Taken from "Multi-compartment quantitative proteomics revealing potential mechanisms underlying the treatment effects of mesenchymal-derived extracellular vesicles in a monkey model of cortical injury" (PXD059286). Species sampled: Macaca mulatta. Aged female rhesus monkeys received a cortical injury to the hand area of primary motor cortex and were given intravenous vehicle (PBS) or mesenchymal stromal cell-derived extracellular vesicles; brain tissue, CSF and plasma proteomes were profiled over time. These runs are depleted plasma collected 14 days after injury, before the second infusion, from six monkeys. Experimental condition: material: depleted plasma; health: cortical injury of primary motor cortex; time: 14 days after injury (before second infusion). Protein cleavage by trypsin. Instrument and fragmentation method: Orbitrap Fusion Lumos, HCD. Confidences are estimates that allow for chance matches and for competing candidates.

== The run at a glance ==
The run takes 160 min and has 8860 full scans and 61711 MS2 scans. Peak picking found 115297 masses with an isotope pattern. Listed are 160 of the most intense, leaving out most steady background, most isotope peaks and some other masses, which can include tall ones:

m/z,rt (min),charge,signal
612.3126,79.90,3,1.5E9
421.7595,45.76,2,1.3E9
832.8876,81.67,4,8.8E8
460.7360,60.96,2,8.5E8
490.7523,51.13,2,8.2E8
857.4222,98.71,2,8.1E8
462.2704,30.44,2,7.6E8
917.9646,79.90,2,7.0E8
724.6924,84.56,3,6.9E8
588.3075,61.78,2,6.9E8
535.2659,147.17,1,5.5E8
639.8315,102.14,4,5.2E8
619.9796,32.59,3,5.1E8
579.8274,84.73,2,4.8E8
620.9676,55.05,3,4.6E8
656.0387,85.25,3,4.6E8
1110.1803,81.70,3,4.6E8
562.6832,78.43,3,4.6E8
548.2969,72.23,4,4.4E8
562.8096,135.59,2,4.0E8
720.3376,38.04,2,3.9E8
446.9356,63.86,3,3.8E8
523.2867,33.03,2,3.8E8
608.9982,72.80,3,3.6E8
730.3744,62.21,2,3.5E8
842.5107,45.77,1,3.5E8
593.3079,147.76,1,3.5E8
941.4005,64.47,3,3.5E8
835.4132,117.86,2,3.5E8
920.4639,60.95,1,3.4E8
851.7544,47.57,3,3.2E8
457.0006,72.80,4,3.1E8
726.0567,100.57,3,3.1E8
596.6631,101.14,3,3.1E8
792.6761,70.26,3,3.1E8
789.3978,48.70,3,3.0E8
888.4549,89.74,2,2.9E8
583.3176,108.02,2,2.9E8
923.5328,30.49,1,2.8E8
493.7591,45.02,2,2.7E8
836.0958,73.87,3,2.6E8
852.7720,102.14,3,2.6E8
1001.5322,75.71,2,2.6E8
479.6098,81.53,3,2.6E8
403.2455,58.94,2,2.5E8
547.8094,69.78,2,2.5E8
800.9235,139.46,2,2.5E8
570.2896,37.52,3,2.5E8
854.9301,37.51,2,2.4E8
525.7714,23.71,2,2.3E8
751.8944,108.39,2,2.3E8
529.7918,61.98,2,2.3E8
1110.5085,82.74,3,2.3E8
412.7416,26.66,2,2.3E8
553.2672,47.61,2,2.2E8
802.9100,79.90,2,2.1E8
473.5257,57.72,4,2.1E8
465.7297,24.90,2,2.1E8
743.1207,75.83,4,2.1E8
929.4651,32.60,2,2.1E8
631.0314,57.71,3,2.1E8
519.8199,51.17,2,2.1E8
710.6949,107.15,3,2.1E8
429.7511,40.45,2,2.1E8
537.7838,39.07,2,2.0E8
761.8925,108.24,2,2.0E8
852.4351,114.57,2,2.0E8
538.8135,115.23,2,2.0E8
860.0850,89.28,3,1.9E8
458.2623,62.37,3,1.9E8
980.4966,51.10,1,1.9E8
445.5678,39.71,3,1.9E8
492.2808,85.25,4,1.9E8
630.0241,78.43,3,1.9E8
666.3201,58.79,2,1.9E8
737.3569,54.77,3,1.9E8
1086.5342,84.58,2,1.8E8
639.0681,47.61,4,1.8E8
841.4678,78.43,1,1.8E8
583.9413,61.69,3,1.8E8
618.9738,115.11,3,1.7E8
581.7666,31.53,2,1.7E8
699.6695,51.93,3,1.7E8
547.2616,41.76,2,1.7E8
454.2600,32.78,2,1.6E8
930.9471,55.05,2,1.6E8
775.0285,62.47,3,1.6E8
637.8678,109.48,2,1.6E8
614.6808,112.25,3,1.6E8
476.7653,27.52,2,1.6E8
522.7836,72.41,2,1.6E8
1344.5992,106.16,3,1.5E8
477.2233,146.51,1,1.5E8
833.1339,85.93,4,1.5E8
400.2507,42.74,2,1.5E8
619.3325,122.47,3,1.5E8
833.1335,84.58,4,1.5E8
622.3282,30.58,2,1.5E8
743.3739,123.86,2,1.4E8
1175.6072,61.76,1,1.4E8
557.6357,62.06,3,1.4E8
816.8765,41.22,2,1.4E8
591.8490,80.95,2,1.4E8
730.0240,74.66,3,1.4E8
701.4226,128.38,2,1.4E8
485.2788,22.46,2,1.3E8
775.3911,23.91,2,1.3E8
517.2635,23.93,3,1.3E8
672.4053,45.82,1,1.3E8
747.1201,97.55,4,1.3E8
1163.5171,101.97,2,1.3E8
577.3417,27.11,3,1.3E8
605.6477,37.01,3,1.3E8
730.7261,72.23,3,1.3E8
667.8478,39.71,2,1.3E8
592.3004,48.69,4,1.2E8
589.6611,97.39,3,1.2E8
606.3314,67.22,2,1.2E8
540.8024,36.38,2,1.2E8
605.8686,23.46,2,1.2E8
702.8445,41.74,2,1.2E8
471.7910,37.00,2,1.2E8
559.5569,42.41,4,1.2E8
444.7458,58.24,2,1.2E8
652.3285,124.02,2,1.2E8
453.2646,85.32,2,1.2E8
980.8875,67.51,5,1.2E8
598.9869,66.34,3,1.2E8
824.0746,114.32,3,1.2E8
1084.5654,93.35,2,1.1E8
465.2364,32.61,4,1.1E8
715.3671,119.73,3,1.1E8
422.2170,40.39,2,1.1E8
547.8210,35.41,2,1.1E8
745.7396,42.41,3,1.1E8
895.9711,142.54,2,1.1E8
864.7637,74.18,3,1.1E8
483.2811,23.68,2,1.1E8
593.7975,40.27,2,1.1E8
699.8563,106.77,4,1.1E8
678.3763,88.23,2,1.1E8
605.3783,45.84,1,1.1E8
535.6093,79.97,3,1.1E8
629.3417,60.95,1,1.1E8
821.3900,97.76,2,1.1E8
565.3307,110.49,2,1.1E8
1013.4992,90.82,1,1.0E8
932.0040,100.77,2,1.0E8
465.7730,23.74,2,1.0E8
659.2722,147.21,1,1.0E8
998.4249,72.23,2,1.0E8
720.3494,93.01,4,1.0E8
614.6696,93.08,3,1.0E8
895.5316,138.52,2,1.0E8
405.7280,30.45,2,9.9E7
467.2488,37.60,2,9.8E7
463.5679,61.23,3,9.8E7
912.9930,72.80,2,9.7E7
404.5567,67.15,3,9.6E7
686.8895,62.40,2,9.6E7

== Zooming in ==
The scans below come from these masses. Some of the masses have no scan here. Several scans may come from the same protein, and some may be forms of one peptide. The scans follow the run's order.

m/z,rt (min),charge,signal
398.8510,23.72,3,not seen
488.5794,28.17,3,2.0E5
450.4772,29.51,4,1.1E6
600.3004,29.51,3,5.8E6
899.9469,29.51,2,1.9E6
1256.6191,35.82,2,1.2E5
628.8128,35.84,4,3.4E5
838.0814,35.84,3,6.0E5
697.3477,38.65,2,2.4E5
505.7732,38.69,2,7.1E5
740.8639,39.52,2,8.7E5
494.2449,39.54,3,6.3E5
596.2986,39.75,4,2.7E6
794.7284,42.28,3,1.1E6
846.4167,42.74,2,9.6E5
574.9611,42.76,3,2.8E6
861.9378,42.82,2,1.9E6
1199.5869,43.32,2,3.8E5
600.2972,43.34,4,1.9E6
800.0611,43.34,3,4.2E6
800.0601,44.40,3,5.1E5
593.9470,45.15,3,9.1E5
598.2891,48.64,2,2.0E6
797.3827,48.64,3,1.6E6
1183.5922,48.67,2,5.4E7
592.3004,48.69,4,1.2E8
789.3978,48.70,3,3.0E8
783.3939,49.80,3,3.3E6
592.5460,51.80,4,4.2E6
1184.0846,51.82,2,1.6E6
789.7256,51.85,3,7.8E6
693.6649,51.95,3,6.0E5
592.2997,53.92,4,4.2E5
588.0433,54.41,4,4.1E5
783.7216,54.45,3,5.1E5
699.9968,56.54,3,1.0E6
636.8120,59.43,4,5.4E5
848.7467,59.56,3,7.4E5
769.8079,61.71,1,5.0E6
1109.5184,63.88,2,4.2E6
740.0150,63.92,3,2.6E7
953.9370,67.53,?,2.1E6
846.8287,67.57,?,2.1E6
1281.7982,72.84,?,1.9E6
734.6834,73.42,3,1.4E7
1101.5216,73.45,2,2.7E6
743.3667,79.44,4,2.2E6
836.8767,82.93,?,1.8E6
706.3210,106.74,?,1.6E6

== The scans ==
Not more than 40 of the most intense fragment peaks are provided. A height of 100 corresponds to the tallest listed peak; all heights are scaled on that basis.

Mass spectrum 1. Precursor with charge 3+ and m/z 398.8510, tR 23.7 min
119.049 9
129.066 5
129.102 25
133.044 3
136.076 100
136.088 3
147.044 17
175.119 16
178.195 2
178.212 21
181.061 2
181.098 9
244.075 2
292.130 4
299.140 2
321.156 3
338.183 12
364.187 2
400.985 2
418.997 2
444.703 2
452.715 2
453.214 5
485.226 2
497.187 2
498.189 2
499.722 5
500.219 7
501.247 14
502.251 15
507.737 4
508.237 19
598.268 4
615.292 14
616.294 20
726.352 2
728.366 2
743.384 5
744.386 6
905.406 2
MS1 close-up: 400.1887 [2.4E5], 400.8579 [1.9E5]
Ion assignments:
C(cam) immonium: 133.044
Y immonium: 136.076
y1: 175.119
b2: 292.130
y2-NH3: 321.156
y2: 338.183
y3: 501.247
y4-NH3: 598.268
y4: 615.292
y5-NH3: 726.352
y5: 743.384
Plausible peptides:
#1 YQC(+57.02)KNYYR | firm
From: Haptoglobin (HP, H9Z8D4)

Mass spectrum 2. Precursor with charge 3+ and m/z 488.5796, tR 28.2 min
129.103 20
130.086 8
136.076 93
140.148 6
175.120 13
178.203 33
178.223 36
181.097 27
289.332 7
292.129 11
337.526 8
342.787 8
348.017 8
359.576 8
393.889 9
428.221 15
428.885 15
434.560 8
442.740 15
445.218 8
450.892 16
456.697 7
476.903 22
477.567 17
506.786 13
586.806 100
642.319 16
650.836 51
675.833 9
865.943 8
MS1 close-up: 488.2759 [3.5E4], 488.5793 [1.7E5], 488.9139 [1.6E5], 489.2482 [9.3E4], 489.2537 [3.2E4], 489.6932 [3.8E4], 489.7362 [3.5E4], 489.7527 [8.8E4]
Ion assignments:
Y immonium: 136.076
y1: 175.120
b2: 292.129
y6 2+: 442.740
y7 2+: 506.786
y8 2+: 586.806
y9-NH3 2+: 642.319
y9 2+: 650.836
Plausible peptides:
#1 YQC(+57.02)KNYYRLR | firm
From: Haptoglobin (HP, H9Z8D4)

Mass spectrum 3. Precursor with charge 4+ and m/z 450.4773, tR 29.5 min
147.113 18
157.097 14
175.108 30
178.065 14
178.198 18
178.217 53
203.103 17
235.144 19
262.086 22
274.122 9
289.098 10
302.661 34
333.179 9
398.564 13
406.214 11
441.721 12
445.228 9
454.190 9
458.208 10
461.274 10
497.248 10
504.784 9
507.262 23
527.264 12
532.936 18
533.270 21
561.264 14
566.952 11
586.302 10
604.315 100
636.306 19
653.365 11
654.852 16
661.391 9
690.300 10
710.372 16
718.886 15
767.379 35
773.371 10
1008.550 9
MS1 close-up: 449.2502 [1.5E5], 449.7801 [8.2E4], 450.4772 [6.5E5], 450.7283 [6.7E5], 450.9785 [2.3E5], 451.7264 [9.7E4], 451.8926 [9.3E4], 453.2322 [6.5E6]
Ion assignments:
y1: 147.113
a2: 175.108
b2: 203.103
int(TC(+57.02)): 262.086
int(C(+57.02)Q): 289.098
y5 2+: 302.661
y10 3+: 398.564
y3: 406.214
int(PTC(+57.02)V): 458.208
y8 2+: 504.784
y4: 507.262
y13 3+: 532.936
y13 3+ M+1: 533.270
y5-H2O: 586.302
y5: 604.315
y11 2+: 654.852
y12-NH3 2+: 710.372
y12 2+: 718.886
y6: 767.379
y8: 1008.550
Plausible peptides:
#1 TTC(+57.02)QDGKLKYPTC(+57.02)VK | firm
From: Complement factor H (CFH, H9H3P6)
Probable second peptide in the scan: RPC(+57.02)FESLKADK, charge 3, m/z 450.90; its peaks: y3 333.179, y4 461.274, b4 561.264, y6 661.391

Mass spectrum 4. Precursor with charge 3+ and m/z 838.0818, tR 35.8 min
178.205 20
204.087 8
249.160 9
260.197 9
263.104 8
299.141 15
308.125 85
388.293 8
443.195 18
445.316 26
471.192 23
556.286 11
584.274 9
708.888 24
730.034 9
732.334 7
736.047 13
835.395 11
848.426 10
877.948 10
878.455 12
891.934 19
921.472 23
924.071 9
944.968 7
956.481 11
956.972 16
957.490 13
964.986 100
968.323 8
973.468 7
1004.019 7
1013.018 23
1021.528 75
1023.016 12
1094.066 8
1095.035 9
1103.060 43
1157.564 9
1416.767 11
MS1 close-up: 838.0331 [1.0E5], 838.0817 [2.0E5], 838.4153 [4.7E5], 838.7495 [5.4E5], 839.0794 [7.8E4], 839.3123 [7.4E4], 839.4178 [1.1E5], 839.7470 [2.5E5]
Ion assignments:
y2: 260.197
b3: 308.125
y3: 388.293
a4: 443.195
y4: 445.316
b4: 471.192
b5: 584.274
y12 2+: 708.888
y7: 848.426
y15 2+: 877.948
y15 2+ M+1: 878.455
y16 2+: 921.472
y17-NH3 2+: 956.481
y17 2+: 964.986
y18-NH3 2+: 1013.018
y18 2+: 1021.528
y19-H2O 2+: 1094.066
y19 2+: 1103.060
y12: 1416.767
Plausible peptides:
#1 SGYYLSSNSHPLRTTC(+57.02)QDGKLK | good
From: Complement factor H (CFH, H9H3P6)

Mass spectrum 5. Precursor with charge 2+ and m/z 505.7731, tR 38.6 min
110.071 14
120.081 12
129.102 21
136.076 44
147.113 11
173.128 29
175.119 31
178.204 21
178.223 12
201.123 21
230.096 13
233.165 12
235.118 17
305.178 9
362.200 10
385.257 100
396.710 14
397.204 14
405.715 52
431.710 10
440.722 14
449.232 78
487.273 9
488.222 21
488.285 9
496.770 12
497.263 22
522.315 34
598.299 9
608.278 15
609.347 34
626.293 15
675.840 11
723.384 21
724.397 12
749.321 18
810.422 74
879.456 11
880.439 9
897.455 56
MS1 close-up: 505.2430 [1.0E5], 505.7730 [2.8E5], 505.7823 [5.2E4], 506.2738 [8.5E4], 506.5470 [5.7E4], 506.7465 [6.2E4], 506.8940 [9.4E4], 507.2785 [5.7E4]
Ion assignments:
H immonium: 110.071
a2: 173.128
y1: 175.119
b2: 201.123
int(HP): 235.118
y5 2+: 305.178
y6 2+: 362.200
y3: 385.257
y7-H2O 2+: 396.710
y7-NH3 2+: 397.204
y7 2+: 405.715
y8-NH3 2+: 440.722
y8 2+: 449.232
p-H2O 2+: 496.770
p-NH3 2+: 497.263
y4: 522.315
a6: 598.299
b6-H2O: 608.278
y5: 609.347
b6: 626.293
y6: 723.384
y7: 810.422
y8: 897.455
Plausible peptides:
#1 LSSNSHPLR | firm
From: Complement factor H (CFH, H9H3P6)

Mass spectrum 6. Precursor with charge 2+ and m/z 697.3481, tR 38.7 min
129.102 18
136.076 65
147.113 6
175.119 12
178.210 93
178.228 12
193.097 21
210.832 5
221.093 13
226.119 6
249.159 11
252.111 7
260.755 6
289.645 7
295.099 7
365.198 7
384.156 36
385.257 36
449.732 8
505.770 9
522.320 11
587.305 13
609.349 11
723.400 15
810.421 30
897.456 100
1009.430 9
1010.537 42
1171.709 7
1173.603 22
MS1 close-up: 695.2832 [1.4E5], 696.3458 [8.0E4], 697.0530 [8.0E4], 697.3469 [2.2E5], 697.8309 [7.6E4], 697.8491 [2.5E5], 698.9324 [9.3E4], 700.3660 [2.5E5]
Relative to scan 5, this peptide measures about 383.15 Da heavier. The two peak together, so the shorter may have broken off the longer in the ion source. The peaks in common include scan 5's y1, y3, y4, y5, y6, y7 and y8. Moved by the same mass: scan 5's b6 to 1009.430 (b9 here).
Ion assignments:
Y immonium: 136.076
y1: 175.119
a2: 193.097
b2: 221.093
b3: 384.156
y3: 385.257
y9 2+: 505.770
y4: 522.320
y10 2+: 587.305
y5: 609.349
y6: 723.400
y7: 810.421
y8: 897.456
b9: 1009.430
y9: 1010.537
y10: 1173.603
Plausible peptides:
#1 GYYLSSNSHPLR | firm
From: Complement factor H (CFH, H9H3P6)

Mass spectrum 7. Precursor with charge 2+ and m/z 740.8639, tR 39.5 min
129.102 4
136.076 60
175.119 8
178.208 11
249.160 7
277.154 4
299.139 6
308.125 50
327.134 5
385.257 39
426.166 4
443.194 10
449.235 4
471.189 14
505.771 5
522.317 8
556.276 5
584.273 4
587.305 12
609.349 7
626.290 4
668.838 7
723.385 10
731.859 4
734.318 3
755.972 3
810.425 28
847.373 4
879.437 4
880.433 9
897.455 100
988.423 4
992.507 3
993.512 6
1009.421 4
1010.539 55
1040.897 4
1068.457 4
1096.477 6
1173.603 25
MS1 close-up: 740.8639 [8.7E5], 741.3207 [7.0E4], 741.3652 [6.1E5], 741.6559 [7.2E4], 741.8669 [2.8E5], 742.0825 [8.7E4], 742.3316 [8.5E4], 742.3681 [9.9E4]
Against scan 6, this peptide measures about 87.03 Da heavier. Recurring here: that scan's y5, y6, y7, y8, y9, y9 2+, y10 and y10 2+. Moved by the same mass: that scan's b2 to 308.125 (b3 here), b3 to 471.189 (b4 here), b9 to 1096.477 (b10 here).
Ion assignments:
Y immonium: 136.076
y1: 175.119
int(YL-CO): 249.160
int(YL): 277.154
int(YY-CO): 299.139
b3: 308.125
int(YY): 327.134
y3: 385.257
a4: 443.194
y8 2+: 449.235
b4: 471.189
y9 2+: 505.771
y4: 522.317
a5: 556.276
b5: 584.273
y10 2+: 587.305
y5: 609.349
y11 2+: 668.838
y6: 723.385
p-H2O 2+: 731.859
y7: 810.425
y8-H2O: 879.437
y8-NH3: 880.433
y8: 897.455
y9-NH3: 993.512
y9: 1010.539
b10: 1096.477
y10: 1173.603
Plausible peptides:
#1 SGYYLSSNSHPLR | firm
From: Complement factor H (CFH, H9H3P6)

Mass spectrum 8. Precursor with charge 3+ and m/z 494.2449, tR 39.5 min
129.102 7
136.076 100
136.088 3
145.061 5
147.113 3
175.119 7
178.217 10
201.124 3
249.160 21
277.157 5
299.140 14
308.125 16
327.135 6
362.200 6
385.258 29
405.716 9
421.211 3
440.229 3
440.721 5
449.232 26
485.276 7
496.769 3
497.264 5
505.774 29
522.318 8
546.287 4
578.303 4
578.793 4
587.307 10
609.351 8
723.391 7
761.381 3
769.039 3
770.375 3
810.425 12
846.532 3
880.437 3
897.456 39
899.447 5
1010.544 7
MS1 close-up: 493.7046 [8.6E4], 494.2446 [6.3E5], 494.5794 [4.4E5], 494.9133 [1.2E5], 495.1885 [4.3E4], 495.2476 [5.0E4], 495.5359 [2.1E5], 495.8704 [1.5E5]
The same neutral mass as scan 7, at another charge and at about the same time. The peaks in common include that scan's y5, y6, y7, y8, y8 2+, y9, y9 2+ and y10 2+.
Ion assignments:
Y immonium: 136.076
b2: 145.061
y1: 175.119
int(LS): 201.124
int(YL-CO): 249.160
int(YL): 277.157
int(YY-CO): 299.140
b3: 308.125
int(YY): 327.135
y6 2+: 362.200
y3: 385.258
y7 2+: 405.716
y8-H2O 2+: 440.229
y8-NH3 2+: 440.721
y8 2+: 449.232
y9-H2O 2+: 496.769
y9-NH3 2+: 497.264
y9 2+: 505.774
y4: 522.318
y10-H2O 2+: 578.303
y10-NH3 2+: 578.793
y10 2+: 587.307
y5: 609.351
y6: 723.391
y7: 810.425
y8-NH3: 880.437
y8: 897.456
y9: 1010.544
Plausible peptides:
#1 SGYYLSSNSHPLR | firm
From: Complement factor H (CFH, H9H3P6)

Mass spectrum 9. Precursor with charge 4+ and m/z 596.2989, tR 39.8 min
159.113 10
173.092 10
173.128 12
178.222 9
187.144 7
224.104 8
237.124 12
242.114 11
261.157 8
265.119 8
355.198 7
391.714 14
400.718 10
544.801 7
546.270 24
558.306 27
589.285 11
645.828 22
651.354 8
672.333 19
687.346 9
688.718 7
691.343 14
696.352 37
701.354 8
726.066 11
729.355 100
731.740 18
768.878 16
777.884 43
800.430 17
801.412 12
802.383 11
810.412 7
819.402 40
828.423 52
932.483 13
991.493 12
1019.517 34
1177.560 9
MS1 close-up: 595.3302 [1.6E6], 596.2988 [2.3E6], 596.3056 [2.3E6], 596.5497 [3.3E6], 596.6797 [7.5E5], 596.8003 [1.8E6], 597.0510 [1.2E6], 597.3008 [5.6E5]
Ion assignments:
y3-NH3 2+: 173.092
int(YT-CO): 237.124
y2: 261.157
int(YT): 265.119
y4-H2O: 546.270
y9 2+: 589.285
y10 2+: 645.828
b6: 672.333
y11-H2O 2+: 687.346
y11 2+: 696.352
b7: 729.355
y12-H2O 2+: 768.878
y12 2+: 777.884
a8: 800.430
b8-H2O: 810.412
b8: 828.423
b9: 991.493
y9: 1177.560
Plausible peptides:
#1 LRTEGDGVYTLNNEKQW(+15.99)TNK | speculative
From: Haptoglobin (HP, H9Z8D4), if the peptide is right

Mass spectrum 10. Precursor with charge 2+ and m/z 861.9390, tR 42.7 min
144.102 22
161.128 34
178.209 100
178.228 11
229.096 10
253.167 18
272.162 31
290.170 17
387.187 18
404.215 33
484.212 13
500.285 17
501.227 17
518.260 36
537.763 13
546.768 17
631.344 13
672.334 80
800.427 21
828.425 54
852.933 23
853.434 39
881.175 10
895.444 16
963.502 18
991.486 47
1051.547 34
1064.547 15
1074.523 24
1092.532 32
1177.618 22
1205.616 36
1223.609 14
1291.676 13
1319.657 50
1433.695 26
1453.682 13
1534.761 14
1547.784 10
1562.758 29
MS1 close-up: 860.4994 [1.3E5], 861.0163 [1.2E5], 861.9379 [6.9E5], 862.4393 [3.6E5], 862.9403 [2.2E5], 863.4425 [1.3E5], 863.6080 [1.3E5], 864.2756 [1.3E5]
Ion assignments: none made
Plausible peptides: unidentified

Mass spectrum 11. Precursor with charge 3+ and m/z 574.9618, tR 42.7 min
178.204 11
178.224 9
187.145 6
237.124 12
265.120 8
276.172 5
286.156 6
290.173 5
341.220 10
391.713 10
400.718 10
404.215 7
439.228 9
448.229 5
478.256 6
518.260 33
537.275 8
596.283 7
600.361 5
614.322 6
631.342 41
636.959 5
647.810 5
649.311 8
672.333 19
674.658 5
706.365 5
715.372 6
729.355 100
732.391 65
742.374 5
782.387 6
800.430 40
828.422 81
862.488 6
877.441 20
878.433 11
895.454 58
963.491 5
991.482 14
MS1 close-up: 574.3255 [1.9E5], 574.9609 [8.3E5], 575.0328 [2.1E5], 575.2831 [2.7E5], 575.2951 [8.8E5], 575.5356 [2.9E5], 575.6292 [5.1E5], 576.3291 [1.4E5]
Ion assignments:
int(YT-CO): 237.124
int(YT): 265.120
y2: 290.173
y3: 404.215
y7-H2O 2+: 439.228
y7 2+: 448.229
y4: 518.260
y5-NH3: 614.322
y5: 631.342
b6: 672.333
b7: 729.355
y6: 732.391
a8: 800.430
b8: 828.422
y7-H2O: 877.441
y7-NH3: 878.433
y7: 895.454
a9: 963.491
b9: 991.482
Plausible peptides:
#1 LRTEGDGVYTLNNE(+14.02)K | fair
#2 LRTEGDGVYTLNNEK(+14.02) | speculative
Too few site-determining ions to place the modification firmly.
From: Haptoglobin (HP, H9Z8D4)

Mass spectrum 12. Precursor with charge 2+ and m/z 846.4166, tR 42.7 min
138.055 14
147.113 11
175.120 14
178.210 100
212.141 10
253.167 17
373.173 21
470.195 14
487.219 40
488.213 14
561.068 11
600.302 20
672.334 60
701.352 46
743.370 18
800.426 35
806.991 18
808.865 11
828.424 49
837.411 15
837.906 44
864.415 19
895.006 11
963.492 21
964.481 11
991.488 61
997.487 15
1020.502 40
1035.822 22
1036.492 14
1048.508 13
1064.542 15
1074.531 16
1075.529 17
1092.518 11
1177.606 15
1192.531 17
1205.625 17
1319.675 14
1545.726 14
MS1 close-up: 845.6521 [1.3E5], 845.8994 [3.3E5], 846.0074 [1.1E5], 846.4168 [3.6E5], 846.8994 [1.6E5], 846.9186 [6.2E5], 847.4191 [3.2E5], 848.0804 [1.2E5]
Ion assignments:
y1: 147.113
b2-NH3: 253.167
y3: 373.173
y4-NH3: 470.195
y4: 487.219
y5: 600.302
b6: 672.334
y6: 701.352
a8: 800.426
b8: 828.424
p-H2O 2+: 837.411
p-NH3 2+: 837.906
y7: 864.415
y8: 963.492
b9: 991.488
y9: 1020.502
b10-H2O: 1074.531
b10-H2O M+1: 1075.529
b11: 1205.625
b12: 1319.675
b14: 1545.726
Plausible peptides:
#1 LRTEGDGVYTLNN(-17.03)EK | fair
From: Haptoglobin (HP, H9Z8D4), if the peptide is right

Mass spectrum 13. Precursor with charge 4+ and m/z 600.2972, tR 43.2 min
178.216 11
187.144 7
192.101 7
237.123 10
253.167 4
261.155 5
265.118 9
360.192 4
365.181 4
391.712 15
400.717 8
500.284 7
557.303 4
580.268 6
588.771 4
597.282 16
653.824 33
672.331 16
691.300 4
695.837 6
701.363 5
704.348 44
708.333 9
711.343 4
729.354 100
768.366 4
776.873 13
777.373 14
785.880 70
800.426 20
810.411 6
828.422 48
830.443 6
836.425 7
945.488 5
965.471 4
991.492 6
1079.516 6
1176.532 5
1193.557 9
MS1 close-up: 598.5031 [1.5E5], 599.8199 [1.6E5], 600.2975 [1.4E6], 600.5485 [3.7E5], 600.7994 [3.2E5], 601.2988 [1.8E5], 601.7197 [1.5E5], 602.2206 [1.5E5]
Ion assignments:
int(YT-CO): 237.123
b2-NH3: 253.167
y2: 261.155
int(YT): 265.118
b7 2+: 365.181
b4: 500.284
b5: 557.303
y4: 580.268
y9-NH3 2+: 588.771
y9 2+: 597.282
y10 2+: 653.824
b6: 672.331
y5-NH3: 691.300
y11-NH3 2+: 695.837
a7: 701.363
y11 2+: 704.348
y5: 708.333
b7-H2O: 711.343
b7: 729.354
y12-H2O 2+: 776.873
y12-NH3 2+: 777.373
y12 2+: 785.880
a8: 800.426
b8-H2O: 810.411
b8: 828.422
y6: 836.425
y7: 965.471
b9: 991.492
y8: 1079.516
y9-NH3: 1176.532
y9: 1193.557
Plausible peptides:
#1 LRTEGDGVYTLNNEKQW(+31.99)TNK | good
From: Haptoglobin (HP, H9Z8D4)

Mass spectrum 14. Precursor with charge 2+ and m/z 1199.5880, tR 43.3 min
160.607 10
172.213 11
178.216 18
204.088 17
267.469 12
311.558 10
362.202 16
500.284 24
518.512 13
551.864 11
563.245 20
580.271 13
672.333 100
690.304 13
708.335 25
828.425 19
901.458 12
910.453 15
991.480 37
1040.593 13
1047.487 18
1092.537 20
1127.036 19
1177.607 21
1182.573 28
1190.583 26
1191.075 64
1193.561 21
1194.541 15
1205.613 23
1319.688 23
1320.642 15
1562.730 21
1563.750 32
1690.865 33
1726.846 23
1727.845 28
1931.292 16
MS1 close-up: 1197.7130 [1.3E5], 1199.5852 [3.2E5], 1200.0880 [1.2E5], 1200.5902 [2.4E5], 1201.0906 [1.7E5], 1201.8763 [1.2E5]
Same neutral mass as scan 13, at another charge and at about the same time. The peaks in common include scan 13's b4, b6, b8, b9, y4, y5 and y9.
Ion assignments:
y3: 362.202
b4: 500.284
y4-NH3: 563.245
y4: 580.271
b6: 672.333
y5: 708.335
b8: 828.425
b9: 991.480
b10: 1092.537
p-H2O 2+: 1190.583
p-NH3 2+: 1191.075
y9: 1193.561
b11: 1205.613
b14: 1562.730
b15: 1690.865
y14: 1726.846
y14 M+1: 1727.845
Plausible peptides:
#1 LRTEGDGVYTLNNEKQW(+31.99)TNK | good
From: Haptoglobin (HP, H9Z8D4)

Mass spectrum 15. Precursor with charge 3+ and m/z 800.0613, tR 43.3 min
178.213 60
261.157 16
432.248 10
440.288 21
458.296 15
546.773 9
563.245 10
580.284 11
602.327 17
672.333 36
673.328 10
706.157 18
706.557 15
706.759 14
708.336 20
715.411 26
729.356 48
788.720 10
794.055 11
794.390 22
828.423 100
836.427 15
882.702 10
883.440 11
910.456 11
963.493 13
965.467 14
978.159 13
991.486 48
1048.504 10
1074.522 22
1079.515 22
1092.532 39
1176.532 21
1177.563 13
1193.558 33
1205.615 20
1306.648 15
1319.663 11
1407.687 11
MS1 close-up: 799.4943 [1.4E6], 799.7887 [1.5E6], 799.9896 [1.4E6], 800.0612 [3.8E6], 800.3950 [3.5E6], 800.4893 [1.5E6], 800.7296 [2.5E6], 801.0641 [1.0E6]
Same neutral mass as scan 14, at another charge and at about the same time. Shared peaks include that scan's b6, b8, b9, b10, b11, y5 and y9.
Ion assignments:
y2: 261.157
b10 2+: 546.773
y4-NH3: 563.245
b6: 672.333
y5: 708.336
b7: 729.356
p-H2O 3+: 794.055
p-NH3 3+: 794.390
b8: 828.423
y6: 836.427
a9: 963.493
y7: 965.467
b9: 991.486
b10-H2O: 1074.522
y8: 1079.515
b10: 1092.532
y9-NH3: 1176.532
y9: 1193.558
b11: 1205.615
y10: 1306.648
b12: 1319.663
y11: 1407.687
Plausible peptides:
#1 LRTEGDGVYTLNNEKQW(+31.99)TNK | good
From: Haptoglobin (HP, H9Z8D4)

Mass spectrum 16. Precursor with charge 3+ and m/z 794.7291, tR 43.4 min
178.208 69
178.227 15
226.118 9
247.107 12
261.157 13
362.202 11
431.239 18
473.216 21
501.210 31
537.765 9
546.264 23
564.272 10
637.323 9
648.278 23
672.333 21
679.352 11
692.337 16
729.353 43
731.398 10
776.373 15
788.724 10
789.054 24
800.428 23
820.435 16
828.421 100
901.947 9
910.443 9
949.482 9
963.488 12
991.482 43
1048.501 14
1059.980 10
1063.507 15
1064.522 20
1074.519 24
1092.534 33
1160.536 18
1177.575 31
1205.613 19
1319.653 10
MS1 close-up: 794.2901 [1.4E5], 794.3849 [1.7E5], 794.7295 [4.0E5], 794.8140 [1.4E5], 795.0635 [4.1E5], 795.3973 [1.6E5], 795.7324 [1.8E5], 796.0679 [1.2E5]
Compared with scan 13, this peptide measures about 15.99 Da lighter. Recurring here: scan 13's b6, b7, b8, b9 and y2. Moved by the same mass: that scan's y4 to 564.272, y5 to 692.337, y6 to 820.435, y7 to 949.482, y8 to 1063.507.
Ion assignments:
y2: 261.157
y3: 362.202
b10-H2O 2+: 537.765
y4-H2O: 546.264
y4: 564.272
y10-NH3 2+: 637.323
b6: 672.333
y5: 692.337
b7: 729.353
p-H2O 3+: 788.724
p-NH3 3+: 789.054
a8: 800.428
y6: 820.435
b8: 828.421
y7: 949.482
a9: 963.488
b9: 991.482
y18-NH3 2+: 1048.501
y8: 1063.507
b10-H2O: 1074.519
b10: 1092.534
y9-NH3: 1160.536
y9: 1177.575
b11: 1205.613
b12: 1319.653
Plausible peptides:
#1 LRTEGDGVYTLNNEKQW(+15.99)TNK | good
From: Haptoglobin (HP, H9Z8D4)

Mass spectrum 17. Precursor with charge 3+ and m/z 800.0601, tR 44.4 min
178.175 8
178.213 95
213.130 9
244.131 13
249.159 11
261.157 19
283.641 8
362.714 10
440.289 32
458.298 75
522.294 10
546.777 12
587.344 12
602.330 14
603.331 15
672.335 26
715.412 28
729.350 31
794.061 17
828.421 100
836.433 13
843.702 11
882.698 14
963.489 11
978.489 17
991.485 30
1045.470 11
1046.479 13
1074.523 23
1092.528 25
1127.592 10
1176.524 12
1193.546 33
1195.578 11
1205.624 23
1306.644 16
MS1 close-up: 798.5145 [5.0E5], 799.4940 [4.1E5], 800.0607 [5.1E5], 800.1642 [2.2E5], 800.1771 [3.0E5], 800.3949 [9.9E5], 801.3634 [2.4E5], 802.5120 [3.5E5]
Ion assignments:
y2-NH3: 244.131
y2: 261.157
b10 2+: 546.777
b6: 672.335
b7: 729.350
p-H2O 3+: 794.061
b8: 828.421
y6: 836.433
a9: 963.489
b9: 991.485
b10-H2O: 1074.523
b10: 1092.528
y9-NH3: 1176.524
y9: 1193.546
b11: 1205.624
y10: 1306.644
Plausible peptides:
#1 LRTEGDGVYTLNNEKQW(+31.99)TNK | speculative
From: Haptoglobin (HP, H9Z8D4), if the peptide is right

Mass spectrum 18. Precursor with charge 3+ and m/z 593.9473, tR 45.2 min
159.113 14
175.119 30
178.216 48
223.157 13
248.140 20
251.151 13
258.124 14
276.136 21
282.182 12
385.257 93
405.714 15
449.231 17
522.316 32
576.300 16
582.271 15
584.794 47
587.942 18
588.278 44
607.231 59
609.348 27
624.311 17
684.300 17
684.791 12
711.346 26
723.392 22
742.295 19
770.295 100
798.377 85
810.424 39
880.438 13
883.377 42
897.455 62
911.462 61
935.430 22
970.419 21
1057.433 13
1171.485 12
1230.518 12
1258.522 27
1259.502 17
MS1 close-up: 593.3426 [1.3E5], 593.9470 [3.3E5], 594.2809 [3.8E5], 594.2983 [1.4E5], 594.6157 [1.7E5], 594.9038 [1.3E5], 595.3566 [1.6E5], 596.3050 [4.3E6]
Relative to scan 7, this peptide measures about 299.11 Da heavier. Shared peaks include scan 7's y1, y3, y4, y5, y6, y7, y8 and y8 2+. Shifted by that mass: scan 7's b3 to 607.231 (b5 here), b4 to 770.295 (b6 here), b5 to 883.377 (b7 here).
Ion assignments:
y1: 175.119
y3: 385.257
y7 2+: 405.714
y8 2+: 449.231
y4: 522.316
p-H2O 3+: 587.942
b5: 607.231
y5: 609.348
y6: 723.392
a6: 742.295
b6: 770.295
y7: 810.424
y8-NH3: 880.438
b7: 883.377
y8: 897.455
b8: 970.419
b10: 1171.485
a11: 1230.518
b11: 1258.522
Plausible peptides:
#1 C(+39.99)RSGYYLSSNSHPLR | fair
From: Complement factor H (CFH, H9H3P6), if the peptide is right

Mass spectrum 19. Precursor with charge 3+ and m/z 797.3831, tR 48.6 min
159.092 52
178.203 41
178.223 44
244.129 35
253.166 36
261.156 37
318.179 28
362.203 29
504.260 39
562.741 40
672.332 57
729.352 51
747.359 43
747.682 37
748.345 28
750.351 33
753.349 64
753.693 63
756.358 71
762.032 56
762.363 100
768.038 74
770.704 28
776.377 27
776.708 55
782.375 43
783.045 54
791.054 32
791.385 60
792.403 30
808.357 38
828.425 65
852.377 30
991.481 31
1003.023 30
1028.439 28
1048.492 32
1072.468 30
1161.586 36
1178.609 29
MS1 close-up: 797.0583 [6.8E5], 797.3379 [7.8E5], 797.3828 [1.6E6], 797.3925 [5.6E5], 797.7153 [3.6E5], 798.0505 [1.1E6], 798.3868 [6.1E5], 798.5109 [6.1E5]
Ion assignments:
W immonium: 159.092
y2-NH3: 244.129
b2-NH3: 253.166
y2: 261.156
y3: 362.203
b6: 672.332
b7: 729.352
p-H2O 3+: 791.385
b8: 828.425
b9: 991.481
Plausible peptides:
#1 LRTEGDGVYTLNNEKQWTNK with an aluminium ion in place of three protons (+23.958 Da) (unlocalised) | tentative
From: Haptoglobin (HP, H9Z8D4), if the peptide is right

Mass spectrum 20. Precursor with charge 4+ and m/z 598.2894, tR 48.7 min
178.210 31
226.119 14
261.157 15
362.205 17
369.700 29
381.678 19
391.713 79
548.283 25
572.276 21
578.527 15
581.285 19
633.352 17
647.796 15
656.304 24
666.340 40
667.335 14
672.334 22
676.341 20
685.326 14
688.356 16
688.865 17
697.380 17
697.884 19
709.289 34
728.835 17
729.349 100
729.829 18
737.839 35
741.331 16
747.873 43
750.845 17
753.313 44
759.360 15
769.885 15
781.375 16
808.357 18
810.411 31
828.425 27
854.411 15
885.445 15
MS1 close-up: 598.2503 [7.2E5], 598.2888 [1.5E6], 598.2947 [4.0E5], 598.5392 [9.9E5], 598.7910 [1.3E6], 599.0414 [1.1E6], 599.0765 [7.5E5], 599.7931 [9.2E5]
Ion assignments:
y2: 261.157
y3: 362.205
y4: 548.283
b15 3+: 572.276
y9 2+: 581.285
y5: 676.341
y11 2+: 688.356
b7: 753.313
y12 2+: 769.885
y13-H2O 2+: 810.411
Plausible peptides:
#1 LRTEGDGVYTLNNEKQWTNK with an aluminium ion in place of three protons (+23.958 Da) (unlocalised) | tentative
From: Haptoglobin (HP, H9Z8D4), if the peptide is right

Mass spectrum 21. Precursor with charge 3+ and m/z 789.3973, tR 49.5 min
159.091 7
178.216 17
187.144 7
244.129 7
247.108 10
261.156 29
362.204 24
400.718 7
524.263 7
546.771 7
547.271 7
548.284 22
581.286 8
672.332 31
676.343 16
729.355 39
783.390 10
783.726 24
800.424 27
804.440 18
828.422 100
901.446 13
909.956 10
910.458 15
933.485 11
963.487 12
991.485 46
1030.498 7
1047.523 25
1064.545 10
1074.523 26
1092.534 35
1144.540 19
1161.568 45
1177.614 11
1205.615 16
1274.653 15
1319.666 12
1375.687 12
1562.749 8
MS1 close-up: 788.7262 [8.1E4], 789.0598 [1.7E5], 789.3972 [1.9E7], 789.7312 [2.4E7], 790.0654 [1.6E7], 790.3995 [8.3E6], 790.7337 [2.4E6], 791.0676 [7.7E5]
Relative to scan 16, this peptide measures about 16.00 Da lighter. Recurring here: that scan's b7, b8, b9, b10, b11, b12, y2 and y3. Shifted by that mass: that scan's y4 to 548.284, y5 to 676.343, y6 to 804.440, y7 to 933.485, y8 to 1047.523.
Ion assignments:
W immonium: 159.091
y2-NH3: 244.129
y2: 261.156
y3: 362.204
y8 2+: 524.263
b10 2+: 546.771
b10 2+ M+1: 547.271
y4: 548.284
y9 2+: 581.286
b6: 672.332
y5: 676.343
b7: 729.355
p-H2O 3+: 783.390
p-NH3 3+: 783.726
a8: 800.424
y6: 804.440
b8: 828.422
b16-NH3 2+: 901.446
b16 2+: 909.956
b16 2+ M+1: 910.458
y7: 933.485
a9: 963.487
b9: 991.485
y8-NH3: 1030.498
y8: 1047.523
a10: 1064.545
b10-H2O: 1074.523
b10: 1092.534
y9-NH3: 1144.540
y9: 1161.568
b11: 1205.615
y10: 1274.653
b12: 1319.666
y11: 1375.687
b14: 1562.749
Plausible peptides:
#1 LRTEGDGVYTLNNEKQWTNK | firm
From: Haptoglobin (HP, H9Z8D4)

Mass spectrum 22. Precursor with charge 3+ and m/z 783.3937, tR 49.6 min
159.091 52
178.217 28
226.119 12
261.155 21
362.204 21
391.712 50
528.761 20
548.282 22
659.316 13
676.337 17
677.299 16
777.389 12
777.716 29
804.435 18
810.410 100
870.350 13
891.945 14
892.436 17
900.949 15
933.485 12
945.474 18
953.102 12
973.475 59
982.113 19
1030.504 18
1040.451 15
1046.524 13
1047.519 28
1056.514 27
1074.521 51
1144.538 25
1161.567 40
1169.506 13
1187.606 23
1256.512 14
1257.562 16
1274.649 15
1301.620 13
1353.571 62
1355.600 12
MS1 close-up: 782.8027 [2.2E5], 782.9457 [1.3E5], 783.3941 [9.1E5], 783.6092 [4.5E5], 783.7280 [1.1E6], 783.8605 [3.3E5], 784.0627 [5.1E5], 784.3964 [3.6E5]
Ion assignments:
W immonium: 159.091
y2: 261.155
y3: 362.204
b10-H2O 2+: 528.761
y4: 548.282
y5-NH3: 659.316
y5: 676.337
p-H2O 3+: 777.389
p-NH3 3+: 777.716
y6: 804.435
b8: 810.410
b16-H2O 2+: 891.945
b16-NH3 2+: 892.436
b16 2+: 900.949
y7: 933.485
a9: 945.474
b9: 973.475
y8-NH3: 1030.504
a10: 1046.524
y8: 1047.519
b10-H2O: 1056.514
b10: 1074.521
y9-NH3: 1144.538
y9: 1161.567
b11: 1187.606
y10: 1274.649
Plausible peptides:
#1 LRTEGD(-18.01)GVYTLNNEKQWTNK | tentative
#2 LRT(-18.01)EGDGVYTLNNEKQWTNK | speculative
#3 LRTE(-18.01)GDGVYTLNNEKQWTNK | speculative
Too few site-determining ions to place the modification firmly.
From: Haptoglobin (HP, H9Z8D4)

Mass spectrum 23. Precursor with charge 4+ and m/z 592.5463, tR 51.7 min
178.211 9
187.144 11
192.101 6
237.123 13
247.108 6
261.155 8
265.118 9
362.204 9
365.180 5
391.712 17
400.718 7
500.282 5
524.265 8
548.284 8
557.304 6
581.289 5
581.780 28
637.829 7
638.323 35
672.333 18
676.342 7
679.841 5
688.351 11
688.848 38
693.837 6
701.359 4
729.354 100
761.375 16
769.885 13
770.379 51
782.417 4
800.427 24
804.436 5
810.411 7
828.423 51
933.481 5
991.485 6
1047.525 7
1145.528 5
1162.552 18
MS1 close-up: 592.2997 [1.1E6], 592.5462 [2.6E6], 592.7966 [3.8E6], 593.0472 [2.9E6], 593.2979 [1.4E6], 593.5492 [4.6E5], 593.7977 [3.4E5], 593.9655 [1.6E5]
Against scan 21, the neutral mass is about 0.99 Da heavier. Shared peaks include scan 21's y2, y3, y4, y5, y6, y7, y8 and y8 2+. Shifted by that mass, divided by the ion's charge: that scan's y9 to 1162.552, y9 2+ to 581.780.
Ion assignments:
int(YT-CO): 237.123
int(YT-H2O): 247.108
y2: 261.155
int(YT): 265.118
y3: 362.204
b7 2+: 365.180
b4: 500.282
y8 2+: 524.265
y4: 548.284
b5: 557.304
y9 2+: 581.780
y10 2+: 638.323
b6: 672.333
y5: 676.342
y11-H2O 2+: 679.841
y11 2+: 688.848
a7: 701.359
b7: 729.354
y12-H2O 2+: 761.375
y12 2+: 770.379
a8: 800.427
y6: 804.436
b8-H2O: 810.411
b8: 828.423
y7: 933.481
b9: 991.485
y8: 1047.525
y9-NH3: 1145.528
y9: 1162.552
Plausible peptides:
#1 LRTEGDGVYTLN(+0.98)NEKQWTNK | firm
From: Haptoglobin (HP, H9Z8D4)

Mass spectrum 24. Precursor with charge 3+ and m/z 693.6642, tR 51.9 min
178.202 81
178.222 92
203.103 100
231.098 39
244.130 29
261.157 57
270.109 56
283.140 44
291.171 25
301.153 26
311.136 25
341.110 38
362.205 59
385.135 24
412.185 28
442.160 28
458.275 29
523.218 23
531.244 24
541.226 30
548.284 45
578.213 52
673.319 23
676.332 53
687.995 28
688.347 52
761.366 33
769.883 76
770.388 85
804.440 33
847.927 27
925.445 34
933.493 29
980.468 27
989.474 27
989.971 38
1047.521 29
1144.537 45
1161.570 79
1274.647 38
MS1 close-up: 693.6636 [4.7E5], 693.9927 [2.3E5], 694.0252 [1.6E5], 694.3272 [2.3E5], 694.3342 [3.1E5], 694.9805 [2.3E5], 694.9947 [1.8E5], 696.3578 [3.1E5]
Against scan 21, the neutral mass is about 287.20 Da lighter. The peaks in common include that scan's y3, y4, y5, y6, y7, y8, y9 and y10. Moved by the same mass: that scan's b6 to 385.135 (b4 here), b7 to 442.160 (b5 here), b8 to 541.226 (b6 here).
Ion assignments:
a2: 203.103
b2: 231.098
y2-NH3: 244.130
y2: 261.157
b3-H2O: 270.109
int(GD(-18.01)GV): 311.136
int(EGD(-18.01)G): 341.110
y3: 362.205
b4: 385.135
b5: 442.160
b6-H2O: 523.218
b6: 541.226
y4: 548.284
y5: 676.332
p-NH3 3+: 687.995
y11 2+: 688.347
y12-NH3 2+: 761.366
y12 2+: 769.883
y12 2+ M+1: 770.388
y6: 804.440
y14 2+: 847.927
y7: 933.493
y17-H2O 2+: 980.468
y17 2+: 989.474
y17 2+ M+1: 989.971
y8: 1047.521
y9-NH3: 1144.537
y9: 1161.570
y10: 1274.647
Plausible peptides:
#1 TEGD(-18.01)GVYTLNNEKQWTNK | good
From: Haptoglobin (HP, H9Z8D4)

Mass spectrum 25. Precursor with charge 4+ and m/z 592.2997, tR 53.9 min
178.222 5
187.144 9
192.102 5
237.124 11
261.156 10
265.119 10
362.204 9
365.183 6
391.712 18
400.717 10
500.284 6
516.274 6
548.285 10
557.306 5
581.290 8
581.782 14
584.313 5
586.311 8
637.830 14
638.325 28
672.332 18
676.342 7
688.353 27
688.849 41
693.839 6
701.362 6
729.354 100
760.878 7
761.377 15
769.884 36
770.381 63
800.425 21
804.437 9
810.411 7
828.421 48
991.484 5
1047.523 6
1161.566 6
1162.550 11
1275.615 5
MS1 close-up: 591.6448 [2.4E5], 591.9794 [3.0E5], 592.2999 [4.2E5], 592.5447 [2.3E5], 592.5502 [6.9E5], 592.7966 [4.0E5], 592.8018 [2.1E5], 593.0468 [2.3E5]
Same neutral mass as scan 21, at another charge, but 4 min later. Recurring here: scan 21's y2, y3, y4, y5, y6, y8, y9 and y9 2+.
Ion assignments:
int(YT-CO): 237.124
y2: 261.156
int(YT): 265.119
y3: 362.204
b7 2+: 365.183
b4: 500.284
y4: 548.285
b5: 557.306
y9 2+: 581.290
y10 2+: 637.830
b6: 672.332
y5: 676.342
y11 2+: 688.353
y11 2+ M+1: 688.849
a7: 701.362
b7: 729.354
y12-H2O 2+: 760.878
y12-NH3 2+: 761.377
y12 2+: 769.884
y12 2+ M+1: 770.381
a8: 800.425
y6: 804.437
b8-H2O: 810.411
b8: 828.421
b9: 991.484
y8: 1047.523
y9: 1161.566
Plausible peptides:
#1 LRTEGDGVYTLNNEKQWTNK | firm
From: Haptoglobin (HP, H9Z8D4)

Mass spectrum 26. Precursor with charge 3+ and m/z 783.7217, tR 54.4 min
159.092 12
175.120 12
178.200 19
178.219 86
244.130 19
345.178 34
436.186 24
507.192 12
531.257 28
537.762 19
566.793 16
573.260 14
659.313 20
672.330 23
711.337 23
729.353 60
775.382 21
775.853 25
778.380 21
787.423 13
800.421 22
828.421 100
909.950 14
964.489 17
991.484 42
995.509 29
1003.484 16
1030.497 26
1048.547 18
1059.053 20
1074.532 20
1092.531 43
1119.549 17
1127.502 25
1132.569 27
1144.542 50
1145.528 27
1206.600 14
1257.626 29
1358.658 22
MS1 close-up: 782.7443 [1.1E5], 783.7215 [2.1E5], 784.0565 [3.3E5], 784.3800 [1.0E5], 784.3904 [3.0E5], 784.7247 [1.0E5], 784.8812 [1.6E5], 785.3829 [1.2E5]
Relative to scan 25, the neutral mass is about 17.03 Da lighter. Recurring here: scan 25's b6, b7, b8 and b9. Shifted by that mass: scan 25's y2 to 244.130, y3 to 345.178, y4 to 531.257, y5 to 659.313, y6 to 787.423.
Ion assignments:
W immonium: 159.092
y2: 244.130
y3: 345.178
y4: 531.257
b10-H2O 2+: 537.762
y5: 659.313
b6: 672.330
b7-H2O: 711.337
b7: 729.353
y6: 787.423
a8: 800.421
b8: 828.421
b16 2+: 909.950
b9: 991.484
y8: 1030.497
b10-H2O: 1074.532
b10: 1092.531
y9-NH3: 1127.502
y9: 1144.542
y10: 1257.626
y11: 1358.658
Plausible peptides:
#1 LRTEGDGVYTLNNEKQWTN(-17.03)K | fair
From: Haptoglobin (HP, H9Z8D4), if the peptide is right

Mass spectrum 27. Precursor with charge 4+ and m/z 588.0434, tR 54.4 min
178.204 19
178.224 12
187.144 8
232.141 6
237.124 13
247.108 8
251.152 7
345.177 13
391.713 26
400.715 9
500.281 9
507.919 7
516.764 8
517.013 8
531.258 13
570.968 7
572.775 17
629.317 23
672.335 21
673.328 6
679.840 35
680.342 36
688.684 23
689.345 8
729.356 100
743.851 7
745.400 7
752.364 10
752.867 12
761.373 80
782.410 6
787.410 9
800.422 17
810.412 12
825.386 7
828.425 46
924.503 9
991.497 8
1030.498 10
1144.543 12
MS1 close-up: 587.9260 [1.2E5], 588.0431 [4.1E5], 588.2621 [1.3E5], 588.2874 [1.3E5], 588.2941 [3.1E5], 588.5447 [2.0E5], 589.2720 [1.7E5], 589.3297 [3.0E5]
Relative to scan 25, the neutral mass is about 17.03 Da lighter. The peaks in common include scan 25's b4, b6, b7, b8 and b9. Moved by the same mass: scan 25's y3 to 345.177, y4 to 531.258, y6 to 787.410, y8 to 1030.498, y9 to 1144.543.
Ion assignments:
y3: 345.177
b4: 500.281
y12 3+: 507.919
y4: 531.258
y9 2+: 572.775
y10 2+: 629.317
b6: 672.335
y11 2+: 679.840
y11 2+ M+1: 680.342
b7: 729.356
y12-H2O 2+: 752.364
y12-NH3 2+: 752.867
y12 2+: 761.373
y6: 787.410
b8-H2O: 810.412
b8: 828.425
b9: 991.497
y8: 1030.498
y9: 1144.543
Plausible peptides:
#1 LRTEGDGVYTLNNEKQWTN(-17.03)K | fair
From: Haptoglobin (HP, H9Z8D4), if the peptide is right

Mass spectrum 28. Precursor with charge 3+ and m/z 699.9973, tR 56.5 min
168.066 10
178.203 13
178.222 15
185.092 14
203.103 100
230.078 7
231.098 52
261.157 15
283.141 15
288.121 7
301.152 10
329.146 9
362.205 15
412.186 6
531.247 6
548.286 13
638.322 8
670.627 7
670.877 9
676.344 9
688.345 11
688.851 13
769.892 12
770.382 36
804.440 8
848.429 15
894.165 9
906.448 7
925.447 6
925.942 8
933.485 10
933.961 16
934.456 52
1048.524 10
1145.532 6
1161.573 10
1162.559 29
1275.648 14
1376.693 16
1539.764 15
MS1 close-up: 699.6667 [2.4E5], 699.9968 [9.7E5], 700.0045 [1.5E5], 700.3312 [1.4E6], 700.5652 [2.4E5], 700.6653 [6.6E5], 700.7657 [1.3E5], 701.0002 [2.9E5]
Relative to scan 23, the neutral mass is about 269.19 Da lighter. The peaks in common include scan 23's y4, y5, y6, y7, y9, y10 2+, y11 2+ and y12 2+. Shifted by that mass: that scan's b4 to 231.098 (b2 here), b5 to 288.121 (b3 here).
Ion assignments:
a2: 203.103
int(NN(+0.98)): 230.078
b2: 231.098
y2: 261.157
b3: 288.121
int(GDGV): 329.146
y3: 362.205
y4: 548.286
y10 2+: 638.322
y5: 676.344
y11 2+: 688.851
y12 2+: 770.382
y6: 804.440
y14 2+: 848.429
y16-H2O 2+: 925.447
y16-NH3 2+: 925.942
y7: 933.485
y16 2+: 934.456
y8: 1048.524
y9-NH3: 1145.532
y9: 1162.559
y10: 1275.648
y11: 1376.693
y12: 1539.764
Plausible peptides:
#1 TEGDGVYTLNN(+0.98)EKQWTNK | good
#2 TEGDGVYTLN(+0.98)NEKQWTNK | speculative
Too few site-determining ions to place the modification firmly.
From: Haptoglobin (HP, H9Z8D4)

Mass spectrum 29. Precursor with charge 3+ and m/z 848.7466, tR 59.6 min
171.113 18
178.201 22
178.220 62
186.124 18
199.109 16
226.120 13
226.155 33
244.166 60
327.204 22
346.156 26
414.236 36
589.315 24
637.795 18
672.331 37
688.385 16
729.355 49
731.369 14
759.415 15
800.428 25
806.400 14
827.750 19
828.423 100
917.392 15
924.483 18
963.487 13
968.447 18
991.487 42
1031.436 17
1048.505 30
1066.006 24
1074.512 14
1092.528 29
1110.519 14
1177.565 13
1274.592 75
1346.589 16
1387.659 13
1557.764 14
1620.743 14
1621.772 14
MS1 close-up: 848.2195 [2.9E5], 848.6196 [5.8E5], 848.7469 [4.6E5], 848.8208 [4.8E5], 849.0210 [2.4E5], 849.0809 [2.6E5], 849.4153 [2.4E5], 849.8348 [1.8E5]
Ion assignments:
a2: 171.113
b2: 199.109
b3: 327.204
b4: 414.236
y8: 917.392
b9: 924.483
y19 2+: 1066.006
Plausible peptides:
#1 TPKSPVGEQPILNEHTFC(+57.02)AGM(+15.99)SK | tentative
From: a variant or close relative of Haptoglobin (HP, H9Z8D4), if the peptide is right

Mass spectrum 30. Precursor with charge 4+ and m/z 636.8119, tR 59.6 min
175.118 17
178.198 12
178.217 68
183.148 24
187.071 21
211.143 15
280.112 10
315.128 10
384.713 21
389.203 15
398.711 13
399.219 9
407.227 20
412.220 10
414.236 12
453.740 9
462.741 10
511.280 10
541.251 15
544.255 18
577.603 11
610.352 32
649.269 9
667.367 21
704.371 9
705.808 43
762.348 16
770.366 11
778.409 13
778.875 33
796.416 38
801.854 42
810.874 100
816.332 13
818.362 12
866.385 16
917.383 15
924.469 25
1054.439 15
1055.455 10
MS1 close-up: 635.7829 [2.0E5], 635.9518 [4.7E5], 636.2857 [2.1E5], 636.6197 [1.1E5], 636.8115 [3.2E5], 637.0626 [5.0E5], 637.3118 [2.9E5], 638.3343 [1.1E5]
Ion assignments:
int(PI-CO): 183.148
int(GE): 187.071
int(PI): 211.143
int(GEQ): 315.128
b8 2+: 398.711
b4: 414.236
b9-H2O 2+: 453.740
b9 2+: 462.741
b5: 511.280
b6: 610.352
y11 2+: 649.269
b7: 667.367
int(PILNEH): 704.371
y12 2+: 705.808
y13 2+: 762.348
b8-H2O: 778.409
y14-CH4SO 2+: 778.875
b8: 796.416
y14 2+: 810.874
y7: 816.332
y15-NH3 2+: 866.385
y8: 917.383
b9: 924.469
y9: 1054.439
Plausible peptides:
#1 TPKSPVGEQPILNEHTFC(+57.02)AGM(+15.99)SK | firm
From: a variant or close relative of Haptoglobin (HP, H9Z8D4)

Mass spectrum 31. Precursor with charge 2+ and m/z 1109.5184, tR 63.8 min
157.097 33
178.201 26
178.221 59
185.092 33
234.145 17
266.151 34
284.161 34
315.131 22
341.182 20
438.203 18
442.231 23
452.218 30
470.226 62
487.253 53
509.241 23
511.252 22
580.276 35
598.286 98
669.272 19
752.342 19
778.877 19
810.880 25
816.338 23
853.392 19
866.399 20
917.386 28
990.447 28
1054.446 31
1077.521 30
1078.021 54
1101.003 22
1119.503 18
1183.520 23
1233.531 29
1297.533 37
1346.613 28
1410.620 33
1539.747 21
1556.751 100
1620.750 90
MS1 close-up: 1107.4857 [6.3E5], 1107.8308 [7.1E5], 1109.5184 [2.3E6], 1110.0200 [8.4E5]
Compared with scan 30, the neutral mass is about 326.20 Da lighter. The peaks in common include scan 30's y7, y8, y9 and y14 2+. Shifted by that mass: that scan's b6 to 284.161 (b3 here), b8 to 470.226 (b5 here), b9 to 598.286 (b6 here).
Ion assignments:
a2: 157.097
b2: 185.092
y2: 234.145
b3-H2O: 266.151
b3: 284.161
int(GEQ): 315.131
b4: 341.182
y4: 438.203
a5: 442.231
b5-H2O: 452.218
b5: 470.226
y5: 509.241
int(PVGEQ): 511.252
b6-H2O: 580.276
b6: 598.286
y6: 669.272
y7-CH4SO: 752.342
y14-CH4SO 2+: 778.877
y14 2+: 810.880
y7: 816.338
y8-CH4SO: 853.392
y15-NH3 2+: 866.399
y8: 917.386
y9-CH4SO: 990.447
y9: 1054.446
p-CH4SO 2+: 1077.521
p-CH4SO 2+ M+1: 1078.021
p-NH3 2+: 1101.003
y11-CH4SO: 1233.531
y11: 1297.533
y12-CH4SO: 1346.613
y12: 1410.620
y14-CH4SO: 1556.751
y14: 1620.750
Plausible peptides:
#1 SPVGEQPILNEHTFC(+57.02)AGM(+15.99)SK | firm
From: a variant or close relative of Haptoglobin (HP, H9Z8D4)

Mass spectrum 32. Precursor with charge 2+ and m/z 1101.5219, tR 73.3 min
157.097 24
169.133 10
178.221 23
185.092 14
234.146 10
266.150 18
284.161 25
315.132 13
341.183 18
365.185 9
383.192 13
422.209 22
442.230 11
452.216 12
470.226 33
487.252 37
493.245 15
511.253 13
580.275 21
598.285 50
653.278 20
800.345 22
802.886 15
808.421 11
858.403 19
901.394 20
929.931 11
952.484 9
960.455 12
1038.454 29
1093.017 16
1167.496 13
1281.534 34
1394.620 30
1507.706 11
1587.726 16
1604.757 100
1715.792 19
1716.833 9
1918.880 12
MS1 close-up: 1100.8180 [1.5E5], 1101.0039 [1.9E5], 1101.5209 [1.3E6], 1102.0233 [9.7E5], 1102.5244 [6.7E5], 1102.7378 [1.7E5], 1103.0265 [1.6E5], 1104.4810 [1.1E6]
Compared with scan 31, the neutral mass is about 15.99 Da lighter. The peaks in common include that scan's b2, b3, b4, b5, b6 and y2. Shifted by that mass: scan 31's y4 to 422.209, y5 to 493.245, y6 to 653.278, y7 to 800.345, y8 to 901.394.
Ion assignments:
a2: 157.097
b2: 185.092
y2: 234.146
b3-H2O: 266.150
b3: 284.161
int(GEQ): 315.132
b4: 341.183
y3: 365.185
int(PVGE): 383.192
y4: 422.209
a5: 442.230
b5-H2O: 452.216
b5: 470.226
y5: 493.245
int(PVGEQ): 511.253
b6-H2O: 580.275
b6: 598.285
y6: 653.278
y7: 800.345
y14 2+: 802.886
b8: 808.421
y15-NH3 2+: 858.403
y8: 901.394
y9: 1038.454
p-NH3 2+: 1093.017
y10: 1167.496
y11: 1281.534
y12: 1394.620
y13: 1507.706
y14-NH3: 1587.726
y14: 1604.757
y15-NH3: 1715.792
y17: 1918.880
Plausible peptides:
#1 SPVGEQPILNEHTFC(+57.02)AGMSK | firm
From: a variant or close relative of Haptoglobin (HP, H9Z8D4)

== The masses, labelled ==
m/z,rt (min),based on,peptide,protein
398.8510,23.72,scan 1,YQC(+57.02)KNYYR,Haptoglobin (H9Z8D4)
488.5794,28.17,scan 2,YQC(+57.02)KNYYRLR,Haptoglobin (H9Z8D4)
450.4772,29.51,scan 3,TTC(+57.02)QDGKLKYPTC(+57.02)VK,CFH
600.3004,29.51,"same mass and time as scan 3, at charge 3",TTC(+57.02)QDGKLKYPTC(+57.02)VK,CFH
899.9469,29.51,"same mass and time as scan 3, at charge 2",TTC(+57.02)QDGKLKYPTC(+57.02)VK,CFH
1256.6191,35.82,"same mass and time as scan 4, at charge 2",SGYYLSSNSHPLRTTC(+57.02)QDGKLK,CFH
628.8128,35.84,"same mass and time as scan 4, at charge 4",SGYYLSSNSHPLRTTC(+57.02)QDGKLK,CFH
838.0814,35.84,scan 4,SGYYLSSNSHPLRTTC(+57.02)QDGKLK,CFH
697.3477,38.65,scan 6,GYYLSSNSHPLR,CFH
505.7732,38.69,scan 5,LSSNSHPLR,CFH
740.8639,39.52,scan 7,SGYYLSSNSHPLR,CFH
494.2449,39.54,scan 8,SGYYLSSNSHPLR,CFH
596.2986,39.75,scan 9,LRTEGDGVYTLNNEKQW(+15.99)TNK (only a guess),"Haptoglobin (H9Z8D4), if the peptide is right"
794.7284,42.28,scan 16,LRTEGDGVYTLNNEKQW(+15.99)TNK,Haptoglobin (H9Z8D4)
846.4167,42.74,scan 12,LRTEGDGVYTLNN(-17.03)EK (uncertain),"Haptoglobin (H9Z8D4), if the peptide is right"
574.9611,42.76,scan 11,LRTEGDGVYTLNNE(+14.02)K (site uncertain),Haptoglobin (H9Z8D4)
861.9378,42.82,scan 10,unknown,-
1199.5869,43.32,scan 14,LRTEGDGVYTLNNEKQW(+31.99)TNK,Haptoglobin (H9Z8D4)
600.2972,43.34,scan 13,LRTEGDGVYTLNNEKQW(+31.99)TNK,Haptoglobin (H9Z8D4)
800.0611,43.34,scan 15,LRTEGDGVYTLNNEKQW(+31.99)TNK,Haptoglobin (H9Z8D4)
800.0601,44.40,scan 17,LRTEGDGVYTLNNEKQW(+31.99)TNK (only a guess),"Haptoglobin (H9Z8D4), if the peptide is right"
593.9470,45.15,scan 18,C(+39.99)RSGYYLSSNSHPLR (uncertain),"CFH, if the peptide is right"
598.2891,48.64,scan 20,LRTEGDGVYTLNNEKQWTNK with an aluminium ion in place of three protons (+23.958 Da); the site is not settled (only a guess),"Haptoglobin (H9Z8D4), if the peptide is right"
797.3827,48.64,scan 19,"LRTEGDGVYTLNNEKQWTNK, carrying an aluminium ion in place of three protons (+23.958 Da) at an undetermined site (only a guess)","Haptoglobin (H9Z8D4), if the peptide is right"
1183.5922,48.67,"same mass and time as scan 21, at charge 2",LRTEGDGVYTLNNEKQWTNK,Haptoglobin (H9Z8D4)
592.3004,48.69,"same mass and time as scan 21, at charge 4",LRTEGDGVYTLNNEKQWTNK,Haptoglobin (H9Z8D4)
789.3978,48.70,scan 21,LRTEGDGVYTLNNEKQWTNK,Haptoglobin (H9Z8D4)
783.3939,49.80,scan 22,LRTEGD(-18.01)GVYTLNNEKQWTNK (site uncertain),Haptoglobin (H9Z8D4)
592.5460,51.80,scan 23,LRTEGDGVYTLN(+0.98)NEKQWTNK,Haptoglobin (H9Z8D4)
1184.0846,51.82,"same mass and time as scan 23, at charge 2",LRTEGDGVYTLN(+0.98)NEKQWTNK,Haptoglobin (H9Z8D4)
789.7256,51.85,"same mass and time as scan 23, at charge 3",LRTEGDGVYTLN(+0.98)NEKQWTNK,Haptoglobin (H9Z8D4)
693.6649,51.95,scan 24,TEGD(-18.01)GVYTLNNEKQWTNK,Haptoglobin (H9Z8D4)
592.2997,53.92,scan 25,LRTEGDGVYTLNNEKQWTNK,Haptoglobin (H9Z8D4)
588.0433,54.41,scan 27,LRTEGDGVYTLNNEKQWTN(-17.03)K (uncertain),"Haptoglobin (H9Z8D4), if the peptide is right"
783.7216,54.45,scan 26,LRTEGDGVYTLNNEKQWTN(-17.03)K (uncertain),"Haptoglobin (H9Z8D4), if the peptide is right"
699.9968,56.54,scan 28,TEGDGVYTLNN(+0.98)EKQWTNK (site uncertain),Haptoglobin (H9Z8D4)
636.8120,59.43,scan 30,TPKSPVGEQPILNEHTFC(+57.02)AGM(+15.99)SK,a variant or close relative of Haptoglobin (H9Z8D4)
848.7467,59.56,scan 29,TPKSPVGEQPILNEHTFC(+57.02)AGM(+15.99)SK (uncertain),"a variant or close relative of Haptoglobin (H9Z8D4), if the peptide is right"
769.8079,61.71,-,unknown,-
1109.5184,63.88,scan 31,SPVGEQPILNEHTFC(+57.02)AGM(+15.99)SK,a variant or close relative of Haptoglobin (H9Z8D4)
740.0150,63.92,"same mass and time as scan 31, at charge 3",SPVGEQPILNEHTFC(+57.02)AGM(+15.99)SK,a variant or close relative of Haptoglobin (H9Z8D4)
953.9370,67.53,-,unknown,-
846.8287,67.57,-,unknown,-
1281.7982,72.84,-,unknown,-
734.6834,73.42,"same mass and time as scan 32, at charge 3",SPVGEQPILNEHTFC(+57.02)AGMSK,a variant or close relative of Haptoglobin (H9Z8D4)
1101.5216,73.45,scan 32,SPVGEQPILNEHTFC(+57.02)AGMSK,a variant or close relative of Haptoglobin (H9Z8D4)
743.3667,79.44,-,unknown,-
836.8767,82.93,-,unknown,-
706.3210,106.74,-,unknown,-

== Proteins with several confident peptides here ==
- Scans 1, 2, 11, 13, 14, 15, 16, 21, 22, 23, 24, 25, 28, 30, 31 and 32: 7 peptides of Haptoglobin (HP, H9Z8D4) or of its close relatives. Scans 9, 12, 17, 19, 20, 26, 27 and 29 may belong here too.
- Scans 3, 4, 5, 6, 7 and 8: 5 peptides of Complement factor H (CFH, H9H3P6). These scans cover residues 1203-1230 of its 1235 residues. Scan 18 may belong here too.